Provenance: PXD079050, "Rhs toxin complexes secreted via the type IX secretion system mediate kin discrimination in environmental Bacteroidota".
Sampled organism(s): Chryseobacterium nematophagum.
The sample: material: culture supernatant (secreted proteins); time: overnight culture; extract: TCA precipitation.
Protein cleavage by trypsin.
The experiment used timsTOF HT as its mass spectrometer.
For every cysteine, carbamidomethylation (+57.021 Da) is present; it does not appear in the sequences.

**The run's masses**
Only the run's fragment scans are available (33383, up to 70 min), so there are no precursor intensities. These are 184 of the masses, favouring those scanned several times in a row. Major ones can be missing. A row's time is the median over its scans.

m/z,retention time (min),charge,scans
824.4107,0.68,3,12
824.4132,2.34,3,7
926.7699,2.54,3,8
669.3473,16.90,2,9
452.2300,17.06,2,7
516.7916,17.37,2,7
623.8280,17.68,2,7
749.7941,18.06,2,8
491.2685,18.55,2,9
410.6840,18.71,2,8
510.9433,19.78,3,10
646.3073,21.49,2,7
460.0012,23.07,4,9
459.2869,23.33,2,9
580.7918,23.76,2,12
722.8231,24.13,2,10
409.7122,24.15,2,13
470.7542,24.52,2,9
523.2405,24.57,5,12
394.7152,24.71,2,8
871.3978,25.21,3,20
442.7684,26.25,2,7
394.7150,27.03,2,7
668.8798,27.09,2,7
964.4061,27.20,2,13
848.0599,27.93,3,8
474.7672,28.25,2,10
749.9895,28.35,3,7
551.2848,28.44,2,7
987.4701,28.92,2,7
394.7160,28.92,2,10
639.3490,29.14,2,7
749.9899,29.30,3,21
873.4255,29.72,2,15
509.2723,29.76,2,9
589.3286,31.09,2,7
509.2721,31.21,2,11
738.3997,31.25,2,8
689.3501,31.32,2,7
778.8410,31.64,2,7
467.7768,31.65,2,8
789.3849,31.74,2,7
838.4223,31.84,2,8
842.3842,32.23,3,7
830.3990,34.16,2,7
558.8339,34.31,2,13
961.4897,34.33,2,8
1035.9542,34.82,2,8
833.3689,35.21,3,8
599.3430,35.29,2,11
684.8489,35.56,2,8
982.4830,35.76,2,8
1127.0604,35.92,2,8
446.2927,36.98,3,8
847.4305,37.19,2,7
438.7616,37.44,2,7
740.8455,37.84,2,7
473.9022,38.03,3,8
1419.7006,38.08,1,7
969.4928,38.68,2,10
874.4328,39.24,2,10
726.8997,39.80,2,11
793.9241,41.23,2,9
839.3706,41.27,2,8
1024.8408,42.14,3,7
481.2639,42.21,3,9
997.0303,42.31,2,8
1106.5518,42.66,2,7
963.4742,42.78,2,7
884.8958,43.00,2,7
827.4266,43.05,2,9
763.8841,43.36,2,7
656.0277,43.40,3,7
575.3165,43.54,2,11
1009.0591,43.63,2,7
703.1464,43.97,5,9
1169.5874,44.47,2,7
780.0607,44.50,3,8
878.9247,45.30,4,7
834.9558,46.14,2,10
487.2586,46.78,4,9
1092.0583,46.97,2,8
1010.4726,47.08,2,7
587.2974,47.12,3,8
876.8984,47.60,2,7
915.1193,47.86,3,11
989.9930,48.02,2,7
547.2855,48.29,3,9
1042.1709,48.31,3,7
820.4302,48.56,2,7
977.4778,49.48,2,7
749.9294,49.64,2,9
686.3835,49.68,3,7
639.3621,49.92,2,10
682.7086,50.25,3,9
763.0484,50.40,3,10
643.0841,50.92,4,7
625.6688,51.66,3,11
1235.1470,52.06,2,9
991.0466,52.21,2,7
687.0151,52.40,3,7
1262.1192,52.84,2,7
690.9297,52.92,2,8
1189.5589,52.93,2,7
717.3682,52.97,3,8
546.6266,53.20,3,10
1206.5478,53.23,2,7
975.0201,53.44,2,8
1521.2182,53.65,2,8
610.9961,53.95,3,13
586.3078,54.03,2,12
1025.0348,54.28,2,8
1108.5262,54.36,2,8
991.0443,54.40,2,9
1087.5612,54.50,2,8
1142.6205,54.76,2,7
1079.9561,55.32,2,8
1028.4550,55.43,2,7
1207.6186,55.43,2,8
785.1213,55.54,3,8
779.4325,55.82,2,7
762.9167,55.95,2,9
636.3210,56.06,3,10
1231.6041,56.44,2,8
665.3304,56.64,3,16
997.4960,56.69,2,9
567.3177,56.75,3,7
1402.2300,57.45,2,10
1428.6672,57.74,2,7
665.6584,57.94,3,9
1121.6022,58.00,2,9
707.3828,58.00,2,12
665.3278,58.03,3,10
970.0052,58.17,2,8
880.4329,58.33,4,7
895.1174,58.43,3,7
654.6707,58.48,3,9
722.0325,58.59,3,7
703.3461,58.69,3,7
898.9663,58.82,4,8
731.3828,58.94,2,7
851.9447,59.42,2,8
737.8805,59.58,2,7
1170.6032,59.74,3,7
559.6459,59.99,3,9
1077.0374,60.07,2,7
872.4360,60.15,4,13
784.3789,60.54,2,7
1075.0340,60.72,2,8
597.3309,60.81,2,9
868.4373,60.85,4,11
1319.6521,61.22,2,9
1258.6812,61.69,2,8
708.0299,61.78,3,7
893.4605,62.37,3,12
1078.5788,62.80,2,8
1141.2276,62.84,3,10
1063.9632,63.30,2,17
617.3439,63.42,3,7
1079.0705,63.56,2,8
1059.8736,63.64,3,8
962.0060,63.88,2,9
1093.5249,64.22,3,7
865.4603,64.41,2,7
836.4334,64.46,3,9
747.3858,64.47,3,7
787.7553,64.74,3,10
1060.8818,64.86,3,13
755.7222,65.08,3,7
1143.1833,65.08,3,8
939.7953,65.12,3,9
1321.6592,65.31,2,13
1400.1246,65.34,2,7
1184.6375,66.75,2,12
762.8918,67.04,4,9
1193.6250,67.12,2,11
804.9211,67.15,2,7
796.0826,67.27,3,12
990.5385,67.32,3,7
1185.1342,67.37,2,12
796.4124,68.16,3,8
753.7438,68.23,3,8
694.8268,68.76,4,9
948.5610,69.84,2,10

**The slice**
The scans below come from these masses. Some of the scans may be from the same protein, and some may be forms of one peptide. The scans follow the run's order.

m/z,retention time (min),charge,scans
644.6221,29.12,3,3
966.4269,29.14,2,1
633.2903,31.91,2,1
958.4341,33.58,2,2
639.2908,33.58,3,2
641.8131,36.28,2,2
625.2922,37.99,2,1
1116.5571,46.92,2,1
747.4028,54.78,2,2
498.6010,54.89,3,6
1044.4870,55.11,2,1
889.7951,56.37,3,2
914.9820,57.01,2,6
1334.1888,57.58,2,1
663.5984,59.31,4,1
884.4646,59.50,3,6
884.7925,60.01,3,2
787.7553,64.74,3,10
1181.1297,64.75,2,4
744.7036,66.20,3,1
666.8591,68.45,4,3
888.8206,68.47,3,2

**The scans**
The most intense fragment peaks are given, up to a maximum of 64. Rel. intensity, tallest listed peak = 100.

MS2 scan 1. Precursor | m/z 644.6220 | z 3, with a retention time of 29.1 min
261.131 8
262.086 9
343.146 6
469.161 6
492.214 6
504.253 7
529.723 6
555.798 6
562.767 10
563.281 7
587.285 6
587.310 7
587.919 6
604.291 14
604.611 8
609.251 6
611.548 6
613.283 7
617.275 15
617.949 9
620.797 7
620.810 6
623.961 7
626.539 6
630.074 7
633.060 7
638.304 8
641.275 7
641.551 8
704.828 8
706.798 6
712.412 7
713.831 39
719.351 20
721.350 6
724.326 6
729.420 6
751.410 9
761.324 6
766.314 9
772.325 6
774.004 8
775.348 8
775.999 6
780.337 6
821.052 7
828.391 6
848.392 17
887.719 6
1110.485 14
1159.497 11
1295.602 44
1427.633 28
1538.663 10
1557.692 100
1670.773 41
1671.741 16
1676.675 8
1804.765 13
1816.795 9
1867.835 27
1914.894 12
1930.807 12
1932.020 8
Putative peptide: GGM[Oxidation]IMMGKDFENTYGHK [very likely, 95%]
Source protein: Serine hydroxymethyltransferase (glyA, A0A3M7LB75)
Identified fragments: 504.253 y(4); 719.351 y(6); 848.392 y(7); 1110.485 y(9); 1295.602 y(11); 713.831 y(12)^2+; 1557.692 y(13); 1670.773 y(14); 262.086 b(3); 587.285 y(5)-H2O; 704.828 y(12)-H2O^2+

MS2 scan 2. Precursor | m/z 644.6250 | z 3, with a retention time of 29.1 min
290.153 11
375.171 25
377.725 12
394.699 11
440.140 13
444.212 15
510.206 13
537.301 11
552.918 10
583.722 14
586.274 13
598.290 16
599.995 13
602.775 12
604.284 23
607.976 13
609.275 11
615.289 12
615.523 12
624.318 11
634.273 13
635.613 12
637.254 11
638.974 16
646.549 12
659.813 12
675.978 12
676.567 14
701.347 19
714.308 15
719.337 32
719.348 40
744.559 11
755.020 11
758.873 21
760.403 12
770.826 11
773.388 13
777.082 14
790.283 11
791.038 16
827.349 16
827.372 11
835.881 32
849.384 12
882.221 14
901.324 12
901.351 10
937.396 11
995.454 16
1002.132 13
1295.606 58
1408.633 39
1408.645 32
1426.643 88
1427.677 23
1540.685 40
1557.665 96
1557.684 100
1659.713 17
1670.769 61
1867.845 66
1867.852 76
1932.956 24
Same precursor as scan 1 and at about the same time. Recurring here: scan 1's y(6), y(11), y(13) and y(14).
Putative peptide: GGM[Oxidation]IMMGKDFENTYGHK [very likely, 90%]
Source protein: Serine hydroxymethyltransferase (glyA, A0A3M7LB75)
Identified fragments: 719.348 y(6); 995.454 y(8); 1295.606 y(11); 1426.643 y(12); 1557.684 y(13); 1670.769 y(14); 835.881 y(14)^2+; 375.171 b(4); 637.254 b(6); 937.396 b(9); 1408.633 y(12)-H2O; 770.826 y(13)-NH3^2+; 827.372 y(14)-NH3^2+

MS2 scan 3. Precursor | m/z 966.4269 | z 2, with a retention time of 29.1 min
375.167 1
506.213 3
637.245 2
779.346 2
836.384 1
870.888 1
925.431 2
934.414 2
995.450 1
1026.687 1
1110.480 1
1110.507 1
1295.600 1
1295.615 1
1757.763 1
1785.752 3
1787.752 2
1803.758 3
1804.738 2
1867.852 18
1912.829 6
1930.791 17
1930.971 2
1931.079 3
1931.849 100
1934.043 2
The same neutral mass as scan 2, in a different charge state and at about the same time. The peaks in common include scan 2's b(4), b(6), y(8) and y(11).
Putative peptide: GGM[Oxidation]IMMGKDFENTYGHK [very likely, 90%]
Source protein: Serine hydroxymethyltransferase (glyA, A0A3M7LB75)
Identified fragments: 995.450 y(8); 1110.480 y(9); 1295.600 y(11); 779.346 y(13)^2+; 375.167 b(4); 506.213 b(5); 637.245 b(6); 1785.752 b(16); 1931.849 parent

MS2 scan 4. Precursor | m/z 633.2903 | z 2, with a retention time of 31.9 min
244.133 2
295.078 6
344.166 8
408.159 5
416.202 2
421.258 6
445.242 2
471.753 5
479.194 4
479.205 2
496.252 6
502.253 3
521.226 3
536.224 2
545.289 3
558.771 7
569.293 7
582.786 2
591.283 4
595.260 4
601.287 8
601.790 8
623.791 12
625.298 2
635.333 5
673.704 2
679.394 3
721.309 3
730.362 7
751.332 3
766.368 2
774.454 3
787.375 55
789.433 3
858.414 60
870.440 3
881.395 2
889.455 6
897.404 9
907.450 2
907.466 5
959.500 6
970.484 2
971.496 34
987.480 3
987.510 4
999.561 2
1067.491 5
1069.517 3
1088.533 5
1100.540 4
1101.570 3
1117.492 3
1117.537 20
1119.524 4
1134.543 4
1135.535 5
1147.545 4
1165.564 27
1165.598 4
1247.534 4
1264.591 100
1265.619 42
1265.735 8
Putative peptide: M[Oxidation]M[Oxidation]IAGFSAYSR [near certain, 99%]
Source protein: Serine hydroxymethyltransferase (glyA, A0A3M7LB75)
Identified fragments: 496.252 y(4); 730.362 y(6); 787.375 y(7); 858.414 y(8); 971.496 y(9); 295.078 b(2); 408.159 b(3); 479.194 b(4); 536.224 b(5); 1100.540 y(10)-H2O; 344.166 b(3)-CH4SO; 601.287 parent-CH4SO^2+; 601.790 parent-CH4SO^2+ 13C

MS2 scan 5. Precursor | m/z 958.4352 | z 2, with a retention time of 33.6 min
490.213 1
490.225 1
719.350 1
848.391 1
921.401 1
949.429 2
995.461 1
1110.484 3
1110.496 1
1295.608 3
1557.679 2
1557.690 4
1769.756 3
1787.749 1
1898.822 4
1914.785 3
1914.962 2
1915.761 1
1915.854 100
Against scan 3, the neutral mass is about 15.98 Da lighter. The peaks in common include that scan's y(8), y(9) and y(11). Moved by the same mass: that scan's b(16) to 1769.756.
Putative peptide: GGMIMMGKDFENTYGHK [very likely, 90%]
Source protein: Serine hydroxymethyltransferase (glyA, A0A3M7LB75)
Identified fragments: 719.350 y(6); 848.391 y(7); 995.461 y(8); 1110.484 y(9); 1295.608 y(11); 1557.679 y(13); 490.213 b(5); 921.401 b(9); 1769.756 b(16); 949.429 parent-H2O^2+; 1915.854 parent

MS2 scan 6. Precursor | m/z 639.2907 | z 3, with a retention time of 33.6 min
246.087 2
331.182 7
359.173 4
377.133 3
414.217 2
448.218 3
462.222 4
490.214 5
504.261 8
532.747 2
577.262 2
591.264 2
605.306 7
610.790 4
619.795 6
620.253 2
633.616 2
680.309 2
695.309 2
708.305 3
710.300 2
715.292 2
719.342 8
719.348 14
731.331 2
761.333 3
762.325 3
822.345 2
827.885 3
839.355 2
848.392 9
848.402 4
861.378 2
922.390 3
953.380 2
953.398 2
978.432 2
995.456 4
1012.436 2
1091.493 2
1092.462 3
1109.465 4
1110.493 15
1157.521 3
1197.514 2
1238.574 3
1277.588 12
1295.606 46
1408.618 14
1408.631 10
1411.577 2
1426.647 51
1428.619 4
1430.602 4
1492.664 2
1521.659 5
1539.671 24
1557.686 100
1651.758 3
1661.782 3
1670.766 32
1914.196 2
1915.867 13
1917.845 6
Same neutral mass as scan 5, at another charge and at about the same time. The peaks in common include scan 5's b(5), y(6), y(7), y(8), y(9), y(11) and y(13).
Putative peptide: GGMIMMGKDFENTYGHK [near certain, 99%]
Source protein: Serine hydroxymethyltransferase (glyA, A0A3M7LB75)
Identified fragments: 504.261 y(4); 605.306 y(5); 719.348 y(6); 848.392 y(7); 995.456 y(8); 1110.493 y(9); 1238.574 y(10); 619.795 y(10)^2+; 1295.606 y(11); 1426.647 y(12); 1557.686 y(13); 1670.766 y(14); 246.087 b(3); 359.173 b(4); 490.214 b(5); 1197.514 b(11); 978.432 y(8)-NH3; 1092.462 y(9)-H2O; 610.790 y(10)-H2O^2+; 1277.588 y(11)-H2O; 1408.631 y(12)-H2O; 1539.671 y(13)-H2O; 331.182 a(4); 462.222 a(5); 633.616 parent-NH3^3+; 448.218 internal GKDF

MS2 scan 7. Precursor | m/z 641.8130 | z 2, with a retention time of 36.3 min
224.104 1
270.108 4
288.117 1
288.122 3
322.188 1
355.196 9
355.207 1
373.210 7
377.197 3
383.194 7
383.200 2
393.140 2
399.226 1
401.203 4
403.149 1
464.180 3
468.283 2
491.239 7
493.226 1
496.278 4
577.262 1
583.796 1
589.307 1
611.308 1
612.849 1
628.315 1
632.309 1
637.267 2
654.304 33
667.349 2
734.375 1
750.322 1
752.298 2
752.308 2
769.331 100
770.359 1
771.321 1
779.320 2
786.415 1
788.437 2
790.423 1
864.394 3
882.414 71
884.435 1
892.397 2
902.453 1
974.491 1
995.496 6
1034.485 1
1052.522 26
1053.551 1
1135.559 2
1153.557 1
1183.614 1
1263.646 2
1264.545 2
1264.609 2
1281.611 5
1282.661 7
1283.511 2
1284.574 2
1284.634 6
Putative peptide: ETGLIDYNAMR [near certain, 99%]
Source protein: Serine hydroxymethyltransferase (glyA, A0A3M7LB75)
Identified fragments: 377.197 y(3); 491.239 y(4); 654.304 y(5); 769.331 y(6); 882.414 y(7); 995.496 y(8); 1052.522 y(9); 1153.557 y(10); 288.117 b(3); 401.203 b(4); 752.308 y(6)-NH3; 864.394 y(7)-H2O; 1135.559 y(10)-H2O; 270.108 b(3)-H2O; 383.194 b(4)-H2O; 496.278 b(5)-H2O; 611.308 b(6)-H2O; 373.210 a(4); 393.140 internal DYN; 399.226 internal GLID; 464.180 internal DYNA

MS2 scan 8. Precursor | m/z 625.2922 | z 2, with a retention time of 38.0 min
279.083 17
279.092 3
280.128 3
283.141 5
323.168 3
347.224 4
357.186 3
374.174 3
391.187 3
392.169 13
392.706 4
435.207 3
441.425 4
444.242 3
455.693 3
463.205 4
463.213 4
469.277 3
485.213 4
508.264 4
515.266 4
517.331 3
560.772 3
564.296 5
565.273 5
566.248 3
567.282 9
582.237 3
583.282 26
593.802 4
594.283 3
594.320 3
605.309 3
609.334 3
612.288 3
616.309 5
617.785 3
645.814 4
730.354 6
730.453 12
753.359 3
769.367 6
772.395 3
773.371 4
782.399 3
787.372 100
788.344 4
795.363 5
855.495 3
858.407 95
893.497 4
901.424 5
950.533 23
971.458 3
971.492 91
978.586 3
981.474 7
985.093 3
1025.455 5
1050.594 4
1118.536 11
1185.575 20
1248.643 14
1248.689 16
Against scan 4, the neutral mass is about 16.00 Da lighter. The peaks in common include that scan's y(6), y(7), y(8) and y(9). Moved by the same mass: that scan's b(2) to 279.083, b(3) to 392.169, b(4) to 463.205.
Putative peptide: MM[Oxidation]IAGFSAYSR [very likely, 85%]; M[Oxidation]MIAGFSAYSR [long shot, 15%]
The doubt is over which residue is modified.
Source protein: Serine hydroxymethyltransferase (glyA, A0A3M7LB75)
Identified fragments for the leading candidate: 583.282 y(5); 730.354 y(6); 787.372 y(7); 858.407 y(8); 971.492 y(9); 1118.536 y(10); 279.083 b(2); 392.169 b(3); 463.205 b(4); 565.273 y(5)-H2O; 566.248 y(5)-NH3; 283.141 y(5)-H2O^2+; 769.367 y(7)-H2O; 435.207 a(4)

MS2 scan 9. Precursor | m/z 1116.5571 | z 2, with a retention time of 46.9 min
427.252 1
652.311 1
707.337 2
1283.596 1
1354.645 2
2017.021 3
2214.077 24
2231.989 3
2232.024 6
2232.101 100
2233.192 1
Putative peptide: QSHGLELIASENFVSENVMK [very likely, 90%]
Source protein: Serine hydroxymethyltransferase (glyA, A0A3M7LB75)
Identified fragments: 707.337 y(6); 1283.596 y(11); 1354.645 y(12); 2017.021 y(18); 652.311 b(6); 2232.101 parent

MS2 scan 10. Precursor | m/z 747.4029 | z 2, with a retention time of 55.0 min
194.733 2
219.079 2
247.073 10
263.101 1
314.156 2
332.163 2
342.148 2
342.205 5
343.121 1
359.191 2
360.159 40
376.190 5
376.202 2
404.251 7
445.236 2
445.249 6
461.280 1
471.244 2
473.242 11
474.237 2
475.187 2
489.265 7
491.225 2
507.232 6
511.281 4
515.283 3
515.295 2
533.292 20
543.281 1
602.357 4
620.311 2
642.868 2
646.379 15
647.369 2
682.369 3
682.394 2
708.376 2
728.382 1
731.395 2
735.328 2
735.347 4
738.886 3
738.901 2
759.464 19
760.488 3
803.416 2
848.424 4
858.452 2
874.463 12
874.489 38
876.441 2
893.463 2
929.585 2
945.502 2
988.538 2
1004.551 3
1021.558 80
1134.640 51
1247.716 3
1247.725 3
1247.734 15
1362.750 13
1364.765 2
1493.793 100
Putative peptide: MDIIFDLIEKEK [near certain, 99%]
Source protein: Serine hydroxymethyltransferase (glyA, A0A3M7LB75)
Identified fragments: 404.251 y(3); 533.292 y(4); 646.379 y(5); 759.464 y(6); 874.489 y(7); 1021.558 y(8); 511.281 y(8)^2+; 1134.640 y(9); 1247.725 y(10); 1362.750 y(11); 247.073 b(2); 360.159 b(3); 473.242 b(4); 620.311 b(5); 848.424 b(7); 515.283 y(4)-H2O; 342.148 b(3)-H2O; 219.079 a(2); 332.163 a(3); 445.249 a(4); 738.886 parent-NH3^2+; 1493.793 parent; 263.101 internal FD; 342.205 internal DII; 376.190 internal IFD; 471.244 internal DLIE

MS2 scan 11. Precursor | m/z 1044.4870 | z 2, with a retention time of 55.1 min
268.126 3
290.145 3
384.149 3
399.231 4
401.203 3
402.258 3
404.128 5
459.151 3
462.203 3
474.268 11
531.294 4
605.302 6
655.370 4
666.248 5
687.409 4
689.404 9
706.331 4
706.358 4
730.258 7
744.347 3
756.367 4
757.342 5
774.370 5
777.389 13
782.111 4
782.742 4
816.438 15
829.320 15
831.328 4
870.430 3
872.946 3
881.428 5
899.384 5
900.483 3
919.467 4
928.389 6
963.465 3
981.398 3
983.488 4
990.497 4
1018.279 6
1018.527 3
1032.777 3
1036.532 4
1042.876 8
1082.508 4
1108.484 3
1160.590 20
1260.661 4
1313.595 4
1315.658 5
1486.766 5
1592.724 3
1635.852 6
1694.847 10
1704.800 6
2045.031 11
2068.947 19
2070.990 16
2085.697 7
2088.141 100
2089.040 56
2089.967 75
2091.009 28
Putative peptide: YYGGCEVVDEVETLAIN[Deamidated]R [toss-up, 40%]; YYGGCEVVDEVETLAINR[Deamidated] [long shot, 15%]
The doubt is over which residue is modified.
Source protein: Serine hydroxymethyltransferase (glyA, A0A3M7LB75), if the peptide is right
Identified fragments for the leading candidate: 290.145 y(2); 474.268 y(4); 1160.590 y(10); 1704.800 y(15); 881.428 y(16)^2+; 384.149 b(3); 730.258 b(6); 829.320 b(7); 928.389 b(8)

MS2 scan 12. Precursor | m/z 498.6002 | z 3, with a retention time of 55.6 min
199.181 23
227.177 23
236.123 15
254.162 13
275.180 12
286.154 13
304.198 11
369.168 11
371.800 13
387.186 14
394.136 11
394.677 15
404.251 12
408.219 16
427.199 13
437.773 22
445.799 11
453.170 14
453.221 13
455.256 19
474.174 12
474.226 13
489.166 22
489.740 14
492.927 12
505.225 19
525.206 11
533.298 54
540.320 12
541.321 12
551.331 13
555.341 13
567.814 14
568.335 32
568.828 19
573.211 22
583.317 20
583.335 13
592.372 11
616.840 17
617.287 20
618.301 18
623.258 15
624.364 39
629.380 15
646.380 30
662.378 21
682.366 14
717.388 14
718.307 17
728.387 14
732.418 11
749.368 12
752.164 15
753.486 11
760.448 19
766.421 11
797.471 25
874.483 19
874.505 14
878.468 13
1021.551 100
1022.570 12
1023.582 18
Same neutral mass as scan 10, at another charge. Recurring here: scan 10's y(3), y(4), y(5), y(7) and y(8).
Putative peptide: MDIIFDLIEKEK [near certain, 99%]
Source protein: Serine hydroxymethyltransferase (glyA, A0A3M7LB75)
Identified fragments: 404.251 y(3); 533.298 y(4); 646.380 y(5); 874.483 y(7); 1021.551 y(8); 567.814 y(9)^2+; 624.364 y(10)^2+; 492.927 parent-NH3^3+; 387.186 internal EKE

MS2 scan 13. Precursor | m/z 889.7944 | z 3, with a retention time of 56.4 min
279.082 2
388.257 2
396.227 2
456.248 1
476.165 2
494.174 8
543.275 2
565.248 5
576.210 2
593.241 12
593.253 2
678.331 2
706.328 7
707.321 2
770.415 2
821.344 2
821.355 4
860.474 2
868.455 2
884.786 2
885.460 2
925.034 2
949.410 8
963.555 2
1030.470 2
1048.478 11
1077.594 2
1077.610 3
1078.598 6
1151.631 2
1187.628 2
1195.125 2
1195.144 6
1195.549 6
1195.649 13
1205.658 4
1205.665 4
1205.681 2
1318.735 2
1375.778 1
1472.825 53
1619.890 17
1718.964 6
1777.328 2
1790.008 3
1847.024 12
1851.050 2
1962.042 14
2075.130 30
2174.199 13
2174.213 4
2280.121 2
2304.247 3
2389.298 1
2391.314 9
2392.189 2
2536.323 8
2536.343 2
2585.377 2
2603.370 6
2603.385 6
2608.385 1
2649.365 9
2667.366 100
Putative peptide: MM[Oxidation]SQVLDGAVFPGIQGGPLEHVIAGK [toss-up, 55%]; M[Oxidation]MSQVLDGAVFPGIQGGPLEHVIAGK [toss-up, 40%]
The doubt is over which residue is modified.
Source protein: Serine hydroxymethyltransferase (glyA, A0A3M7LB75)
Identified fragments for the leading candidate: 388.257 y(4); 963.555 y(9); 1077.610 y(11); 1205.665 y(12); 1318.735 y(13); 1375.778 y(14); 1472.825 y(15); 1619.890 y(16); 1718.964 y(17); 1790.008 y(18); 1847.024 y(19); 1962.042 y(20); 2075.130 y(21); 2174.199 y(22); 1151.631 y(23)^2+; 2389.298 y(24); 1195.144 y(24)^2+; 2536.323 y(25); 279.082 b(2); 494.174 b(4); 593.241 b(5); 706.328 b(6); 821.355 b(7); 949.410 b(9); 1048.478 b(10); 1195.549 b(11); 2280.121 b(22); 1078.598 y(22)-H2O^2+; 476.165 b(4)-H2O; 576.210 b(5)-NH3; 1030.470 b(10)-H2O; 565.248 a(5); 678.331 a(6); 868.455 parent-CH4SO^3+; 2667.366 parent; 396.227 internal PGIQ; 456.248 internal QVLD; 1195.649 y(24)^2+ 13C

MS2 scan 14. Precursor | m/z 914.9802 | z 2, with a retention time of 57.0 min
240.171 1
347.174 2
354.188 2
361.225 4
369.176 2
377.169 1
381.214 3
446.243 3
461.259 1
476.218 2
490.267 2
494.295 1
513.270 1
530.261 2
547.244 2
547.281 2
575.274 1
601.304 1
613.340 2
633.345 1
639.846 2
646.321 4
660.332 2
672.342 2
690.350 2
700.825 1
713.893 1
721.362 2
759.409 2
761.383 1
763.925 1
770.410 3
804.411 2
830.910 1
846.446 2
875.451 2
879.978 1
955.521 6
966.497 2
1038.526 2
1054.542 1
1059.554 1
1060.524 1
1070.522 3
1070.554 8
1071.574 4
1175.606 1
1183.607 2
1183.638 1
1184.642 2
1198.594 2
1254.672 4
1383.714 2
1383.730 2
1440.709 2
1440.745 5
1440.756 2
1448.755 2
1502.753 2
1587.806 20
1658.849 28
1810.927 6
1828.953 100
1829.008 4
Putative peptide: AVAFGEALDGKFEIYAK [near certain, 99%]
Source protein: Serine hydroxymethyltransferase (glyA, A0A3M7LB75)
Identified fragments: 381.214 y(3); 494.295 y(4); 770.410 y(6); 955.521 y(8); 1070.554 y(9); 1183.638 y(10); 1254.672 y(11); 1383.714 y(12); 1440.745 y(13); 1587.806 y(14); 1658.849 y(15); 446.243 b(5); 575.274 b(6); 646.321 b(7); 759.409 b(8); 1059.554 b(11); 1448.755 b(14); 1828.953 parent; 1184.642 y(10) 13C

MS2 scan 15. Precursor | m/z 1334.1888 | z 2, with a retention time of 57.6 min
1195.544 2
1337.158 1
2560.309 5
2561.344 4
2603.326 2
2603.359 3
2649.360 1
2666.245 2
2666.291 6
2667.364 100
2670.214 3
Putative peptide: M[Oxidation]MSQVLDGAVFPGIQGGPLEHVIAGK [long shot, 35%]; MM[Oxidation]SQVLDGAVFPGIQGGPLEHVIAGK [long shot, 20%]
The doubt is over which residue is modified.
Source protein: Serine hydroxymethyltransferase (glyA, A0A3M7LB75), if the peptide is right
Identified fragments for the leading candidate: 1195.544 b(11); 2667.364 parent

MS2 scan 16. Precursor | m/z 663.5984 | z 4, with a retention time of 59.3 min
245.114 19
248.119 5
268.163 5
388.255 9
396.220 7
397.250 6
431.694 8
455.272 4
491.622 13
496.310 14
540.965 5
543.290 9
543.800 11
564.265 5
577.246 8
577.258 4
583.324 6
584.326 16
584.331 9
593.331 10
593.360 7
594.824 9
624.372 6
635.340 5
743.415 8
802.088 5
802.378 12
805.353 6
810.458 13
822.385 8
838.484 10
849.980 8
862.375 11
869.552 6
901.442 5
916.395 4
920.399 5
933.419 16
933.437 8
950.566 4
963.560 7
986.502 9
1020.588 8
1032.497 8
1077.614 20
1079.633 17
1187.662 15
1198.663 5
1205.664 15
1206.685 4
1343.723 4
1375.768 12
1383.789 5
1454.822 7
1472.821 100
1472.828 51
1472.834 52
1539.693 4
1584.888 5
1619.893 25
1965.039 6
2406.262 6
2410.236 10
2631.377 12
Putative peptide: MMSQVLDGAVFPGIQGGPLEHVIAGK [near certain, 99%]
Source protein: Serine hydroxymethyltransferase (glyA, A0A3M7LB75)
Identified fragments: 388.255 y(4); 624.372 y(6); 963.560 y(9); 1020.588 y(10); 1077.614 y(11); 1205.664 y(12); 1375.768 y(14); 1472.821 y(15); 491.622 y(15)^3+; 1619.893 y(16); 810.458 y(16)^2+; 577.246 b(5); 805.353 b(7); 862.375 b(8); 933.419 b(9); 1032.497 b(10); 1187.662 y(12)-H2O; 594.824 y(12)-NH3^2+; 1454.822 y(15)-H2O; 916.395 b(9)-NH3; 268.163 internal PGI

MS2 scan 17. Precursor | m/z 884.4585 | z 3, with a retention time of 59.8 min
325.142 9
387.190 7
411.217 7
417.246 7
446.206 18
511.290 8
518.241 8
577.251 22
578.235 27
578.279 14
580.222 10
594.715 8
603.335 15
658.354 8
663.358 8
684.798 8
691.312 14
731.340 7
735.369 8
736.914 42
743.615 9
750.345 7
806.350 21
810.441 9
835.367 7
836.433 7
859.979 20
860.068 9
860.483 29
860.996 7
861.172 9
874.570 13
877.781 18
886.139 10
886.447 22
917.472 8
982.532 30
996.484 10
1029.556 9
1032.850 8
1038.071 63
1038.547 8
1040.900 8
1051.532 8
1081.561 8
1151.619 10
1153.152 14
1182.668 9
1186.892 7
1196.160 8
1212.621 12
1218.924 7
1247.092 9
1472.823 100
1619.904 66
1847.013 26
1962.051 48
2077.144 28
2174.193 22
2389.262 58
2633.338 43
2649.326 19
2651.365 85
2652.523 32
The same neutral mass as scan 16, in a different charge state and at about the same time. Shared peaks include scan 16's b(5), y(15), y(16) and y(16)^2+.
Putative peptide: MMSQVLDGAVFPGIQGGPLEHVIAGK [very likely, 90%]
Source protein: Serine hydroxymethyltransferase (glyA, A0A3M7LB75)
Identified fragments: 603.335 y(12)^2+; 1472.823 y(15); 736.914 y(15)^2+; 1619.904 y(16); 810.441 y(16)^2+; 859.979 y(17)^2+; 1847.013 y(19); 1962.051 y(20); 1038.071 y(21)^2+; 2174.193 y(22); 1151.619 y(23)^2+; 2389.262 y(24); 577.251 b(5); 1029.556 y(21)-NH3^2+; 2651.365 parent; 446.206 internal MSQV; 860.483 y(17)^2+ 13C

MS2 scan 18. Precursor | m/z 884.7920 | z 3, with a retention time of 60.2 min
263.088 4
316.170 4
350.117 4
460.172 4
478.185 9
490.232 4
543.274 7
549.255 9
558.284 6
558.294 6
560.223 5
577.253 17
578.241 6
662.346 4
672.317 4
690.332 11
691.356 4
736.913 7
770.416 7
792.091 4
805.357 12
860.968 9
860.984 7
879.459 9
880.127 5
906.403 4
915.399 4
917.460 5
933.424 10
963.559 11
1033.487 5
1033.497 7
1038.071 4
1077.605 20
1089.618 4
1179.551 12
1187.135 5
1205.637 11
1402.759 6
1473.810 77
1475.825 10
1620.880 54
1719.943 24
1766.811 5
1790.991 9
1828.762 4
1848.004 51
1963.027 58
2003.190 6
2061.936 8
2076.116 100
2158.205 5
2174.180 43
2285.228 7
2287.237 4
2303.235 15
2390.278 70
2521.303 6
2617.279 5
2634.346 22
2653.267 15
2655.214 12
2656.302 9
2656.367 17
Compared with scan 16, this peptide measures about 0.99 Da heavier. Recurring here: scan 16's b(5), b(7), b(9), y(9) and y(11). Moved by the same mass: scan 16's y(15) to 1473.810, y(16) to 1620.880.
Putative peptide: MMSQVLDGAVFPGIQ[Deamidated]GGPLEHVIAGK [very likely, 95%]
Source protein: Serine hydroxymethyltransferase (glyA, A0A3M7LB75)
Identified fragments: 963.559 y(9); 1077.605 y(11); 1473.810 y(15); 1620.880 y(16); 1719.943 y(17); 1790.991 y(18); 1848.004 y(19); 1963.027 y(20); 2076.116 y(21); 2303.235 y(23); 2390.278 y(24); 2521.303 y(25); 263.088 b(2); 350.117 b(3); 478.185 b(4); 577.253 b(5); 690.332 b(6); 805.357 b(7); 933.424 b(9); 1179.551 b(11); 2285.228 y(23)-H2O; 1187.135 y(24)-NH3^2+; 460.172 b(4)-H2O; 560.223 b(5)-NH3; 672.317 b(6)-H2O; 915.399 b(9)-H2O; 549.255 a(5)

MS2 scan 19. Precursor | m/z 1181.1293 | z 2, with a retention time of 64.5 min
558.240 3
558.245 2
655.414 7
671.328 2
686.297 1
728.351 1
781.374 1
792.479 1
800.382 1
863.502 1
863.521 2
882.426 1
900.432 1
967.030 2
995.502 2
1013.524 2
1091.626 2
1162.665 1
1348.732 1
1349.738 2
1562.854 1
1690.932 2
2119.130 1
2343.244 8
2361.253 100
Putative peptide: EIADEIGATLWADIAHPAGLVAK [near certain, 99%]
Source protein: Serine hydroxymethyltransferase (glyA, A0A3M7LB75)
Identified fragments: 655.414 y(7); 792.479 y(8); 863.502 y(9); 1091.626 y(11); 1162.665 y(12); 1348.732 y(13); 1562.854 y(15); 1690.932 y(17); 967.030 y(19)^2+; 2119.130 y(21); 558.240 b(5); 671.328 b(6); 728.351 b(7); 900.432 b(9); 1013.524 b(10); 781.374 b(8)-H2O; 882.426 b(9)-H2O; 995.502 b(10)-H2O; 2361.253 parent; 1349.738 y(13) 13C

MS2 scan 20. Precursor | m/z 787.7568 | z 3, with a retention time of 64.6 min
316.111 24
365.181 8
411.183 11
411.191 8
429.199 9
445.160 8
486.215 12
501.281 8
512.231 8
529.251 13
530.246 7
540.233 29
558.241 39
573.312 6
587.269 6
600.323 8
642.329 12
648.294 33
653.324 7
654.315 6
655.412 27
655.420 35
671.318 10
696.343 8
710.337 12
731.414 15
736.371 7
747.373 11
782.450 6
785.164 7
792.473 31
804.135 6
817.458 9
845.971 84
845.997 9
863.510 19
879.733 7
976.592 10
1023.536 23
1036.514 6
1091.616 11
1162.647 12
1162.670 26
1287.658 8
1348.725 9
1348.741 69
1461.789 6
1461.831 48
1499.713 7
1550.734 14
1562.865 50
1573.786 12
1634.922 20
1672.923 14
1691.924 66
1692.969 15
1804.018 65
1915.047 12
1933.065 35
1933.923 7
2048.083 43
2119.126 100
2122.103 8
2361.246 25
Same neutral mass as scan 19, in a different charge state and at about the same time. The peaks in common include scan 19's y(7), y(8), y(9), y(11), y(12), y(13), y(15) and y(21).
Putative peptide: EIADEIGATLWADIAHPAGLVAK [near certain, 99%]
Source protein: Serine hydroxymethyltransferase (glyA, A0A3M7LB75)
Identified fragments: 655.412 y(7); 792.473 y(8); 863.510 y(9); 976.592 y(10); 1091.616 y(11); 1162.647 y(12); 1348.741 y(13); 1461.831 y(14); 731.414 y(14)^2+; 1562.865 y(15); 817.458 y(16)^2+; 845.971 y(17)^2+; 1804.018 y(18); 1933.065 y(19); 2048.083 y(20); 2119.126 y(21); 429.199 b(4); 558.241 b(5); 671.318 b(6); 573.312 y(12)-NH3^2+; 1672.923 y(17)-H2O; 1915.047 y(19)-H2O; 411.191 b(4)-H2O; 540.233 b(5)-H2O; 653.324 b(6)-H2O; 710.337 b(7)-H2O; 530.246 a(5); 2361.246 parent

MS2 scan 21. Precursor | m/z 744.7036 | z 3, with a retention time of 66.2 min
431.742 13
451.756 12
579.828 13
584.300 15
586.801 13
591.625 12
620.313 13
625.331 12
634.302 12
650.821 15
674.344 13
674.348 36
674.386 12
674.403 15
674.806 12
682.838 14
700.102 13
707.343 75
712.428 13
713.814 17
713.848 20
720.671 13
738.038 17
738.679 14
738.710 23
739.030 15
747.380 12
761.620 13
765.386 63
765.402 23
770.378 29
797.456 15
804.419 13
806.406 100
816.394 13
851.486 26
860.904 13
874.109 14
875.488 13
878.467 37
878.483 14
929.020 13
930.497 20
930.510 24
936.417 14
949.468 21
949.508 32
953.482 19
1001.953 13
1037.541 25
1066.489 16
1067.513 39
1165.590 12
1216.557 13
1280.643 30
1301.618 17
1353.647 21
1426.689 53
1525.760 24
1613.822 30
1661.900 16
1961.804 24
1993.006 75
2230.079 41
Putative peptide: QSHGLELIASENFVSENVMK [very likely, 90%]
Source protein: Serine hydroxymethyltransferase (glyA, A0A3M7LB75)
Identified fragments: 620.313 y(5); 707.343 y(6); 806.406 y(7); 953.482 y(8); 1067.513 y(9); 765.386 b(7); 878.467 b(8); 949.508 b(9); 1165.590 b(11); 1426.689 b(13); 713.848 b(13)^2+; 1525.760 b(14); 634.302 b(6)-H2O; 747.380 b(7)-H2O; 738.710 parent-H2O^3+; 739.030 parent-NH3^3+

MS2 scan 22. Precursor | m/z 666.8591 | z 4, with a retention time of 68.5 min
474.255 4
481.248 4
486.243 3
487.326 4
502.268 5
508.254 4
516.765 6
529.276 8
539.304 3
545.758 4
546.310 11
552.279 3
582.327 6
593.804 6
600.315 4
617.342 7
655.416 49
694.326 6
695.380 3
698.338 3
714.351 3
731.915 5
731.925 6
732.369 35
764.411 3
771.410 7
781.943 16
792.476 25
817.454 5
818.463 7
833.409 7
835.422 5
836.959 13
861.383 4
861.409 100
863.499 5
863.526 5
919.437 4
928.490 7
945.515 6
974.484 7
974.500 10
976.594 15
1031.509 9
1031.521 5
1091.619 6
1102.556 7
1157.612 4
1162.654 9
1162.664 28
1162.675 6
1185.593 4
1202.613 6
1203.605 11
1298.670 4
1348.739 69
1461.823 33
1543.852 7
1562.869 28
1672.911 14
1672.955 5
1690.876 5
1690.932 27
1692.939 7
Relative to scan 20, the neutral mass is about 303.16 Da heavier. Recurring here: scan 20's y(8), y(10), y(11), y(12), y(13), y(14), y(15) and y(16)^2+. Moved by the same mass: that scan's b(4) to 732.369 (b(6) here), b(5) to 861.409 (b(7) here).
Putative peptide: FREIADEIGATLWADIAHPAGLVAK [near certain, 99%]
Source protein: Serine hydroxymethyltransferase (glyA, A0A3M7LB75)
Identified fragments: 487.326 y(5); 655.416 y(7); 792.476 y(8); 976.594 y(10); 1091.619 y(11); 1162.654 y(12); 1348.739 y(13); 1461.823 y(14); 1562.869 y(15); 781.943 y(15)^2+; 817.454 y(16)^2+; 1690.932 y(17); 546.310 b(4); 617.342 b(5); 732.369 b(6); 861.409 b(7); 974.500 b(8); 1031.521 b(9); 1102.556 b(10); 1203.605 b(11); 1672.911 y(17)-H2O; 836.959 y(17)-H2O^2+; 529.276 b(4)-NH3; 600.315 b(5)-NH3; 714.351 b(6)-H2O; 1185.593 b(11)-H2O; 1298.670 b(12)-H2O

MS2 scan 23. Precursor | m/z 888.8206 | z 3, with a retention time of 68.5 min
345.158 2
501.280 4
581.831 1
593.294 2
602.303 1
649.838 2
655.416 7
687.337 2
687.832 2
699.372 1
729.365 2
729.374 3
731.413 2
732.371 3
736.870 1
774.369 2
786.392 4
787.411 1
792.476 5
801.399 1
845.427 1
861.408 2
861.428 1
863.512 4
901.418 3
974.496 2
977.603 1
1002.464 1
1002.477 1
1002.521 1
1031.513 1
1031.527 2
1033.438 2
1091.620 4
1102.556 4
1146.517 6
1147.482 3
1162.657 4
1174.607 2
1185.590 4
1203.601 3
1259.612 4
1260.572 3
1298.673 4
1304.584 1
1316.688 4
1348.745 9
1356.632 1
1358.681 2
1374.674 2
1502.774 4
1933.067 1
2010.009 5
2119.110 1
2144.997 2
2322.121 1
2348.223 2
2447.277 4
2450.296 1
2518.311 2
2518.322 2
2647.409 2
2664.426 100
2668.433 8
The same neutral mass as scan 22, in a different charge state and at about the same time. The peaks in common include scan 22's b(9), b(10), b(11), y(7), y(8), y(11), y(12) and y(13).
Putative peptide: FREIADEIGATLWADIAHPAGLVAK [near certain, 99%]
Source protein: Serine hydroxymethyltransferase (glyA, A0A3M7LB75)
Identified fragments: 655.416 y(7); 792.476 y(8); 863.512 y(9); 1091.620 y(11); 1162.657 y(12); 581.831 y(12)^2+; 1348.745 y(13); 731.413 y(14)^2+; 1933.067 y(19); 2119.110 y(21); 732.371 b(6); 861.408 b(7); 974.496 b(8); 1031.513 b(9); 1102.556 b(10); 1203.601 b(11); 602.303 b(11)^2+; 1316.688 b(12); 1502.774 b(13); 787.411 b(14)^2+; 2010.009 b(18); 2348.223 b(22); 1174.607 b(22)^2+; 2447.277 b(23); 2518.311 b(24); 1185.590 b(11)-H2O; 593.294 b(11)-H2O^2+; 1298.673 b(12)-H2O; 649.838 b(12)-H2O^2+; 2664.426 parent

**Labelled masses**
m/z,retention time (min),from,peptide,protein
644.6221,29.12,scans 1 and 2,GGM[Oxidation]IMMGKDFENTYGHK,glyA
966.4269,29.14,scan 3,GGM[Oxidation]IMMGKDFENTYGHK,glyA
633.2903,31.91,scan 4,M[Oxidation]M[Oxidation]IAGFSAYSR,glyA
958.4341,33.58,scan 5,GGMIMMGKDFENTYGHK,glyA
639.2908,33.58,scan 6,GGMIMMGKDFENTYGHK,glyA
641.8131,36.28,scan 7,ETGLIDYNAMR,glyA
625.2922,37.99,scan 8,MM[Oxidation]IAGFSAYSR (site uncertain),glyA
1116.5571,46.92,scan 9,QSHGLELIASENFVSENVMK,glyA
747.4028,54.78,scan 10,MDIIFDLIEKEK,glyA
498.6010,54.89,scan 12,MDIIFDLIEKEK,glyA
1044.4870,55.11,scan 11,YYGGCEVVDEVETLAIN[Deamidated]R (only a guess),"glyA, if the peptide is right"
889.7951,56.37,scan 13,MM[Oxidation]SQVLDGAVFPGIQGGPLEHVIAGK (site uncertain),glyA
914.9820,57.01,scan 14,AVAFGEALDGKFEIYAK,glyA
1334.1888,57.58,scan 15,M[Oxidation]MSQVLDGAVFPGIQGGPLEHVIAGK (only a guess),"glyA, if the peptide is right"
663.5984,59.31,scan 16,MMSQVLDGAVFPGIQGGPLEHVIAGK,glyA
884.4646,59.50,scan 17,MMSQVLDGAVFPGIQGGPLEHVIAGK,glyA
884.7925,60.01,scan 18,MMSQVLDGAVFPGIQ[Deamidated]GGPLEHVIAGK,glyA
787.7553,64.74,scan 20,EIADEIGATLWADIAHPAGLVAK,glyA
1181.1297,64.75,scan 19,EIADEIGATLWADIAHPAGLVAK,glyA
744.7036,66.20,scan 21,QSHGLELIASENFVSENVMK,glyA
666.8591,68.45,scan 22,FREIADEIGATLWADIAHPAGLVAK,glyA
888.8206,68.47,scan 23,FREIADEIGATLWADIAHPAGLVAK,glyA

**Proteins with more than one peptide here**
- Scans 1, 2, 3, 4, 5, 6, 7, 8, 9, 10, 12, 13, 14, 16, 17, 18, 19, 20, 21, 22 and 23: 9 peptides of Serine hydroxymethyltransferase (glyA, A0A3M7LB75). These scans cover residues 1-12, 15-34, 139-149, 159-169, 176-200, 226-242 and 250-292 of its 421 residues. Scans 11 and 15 may belong here too.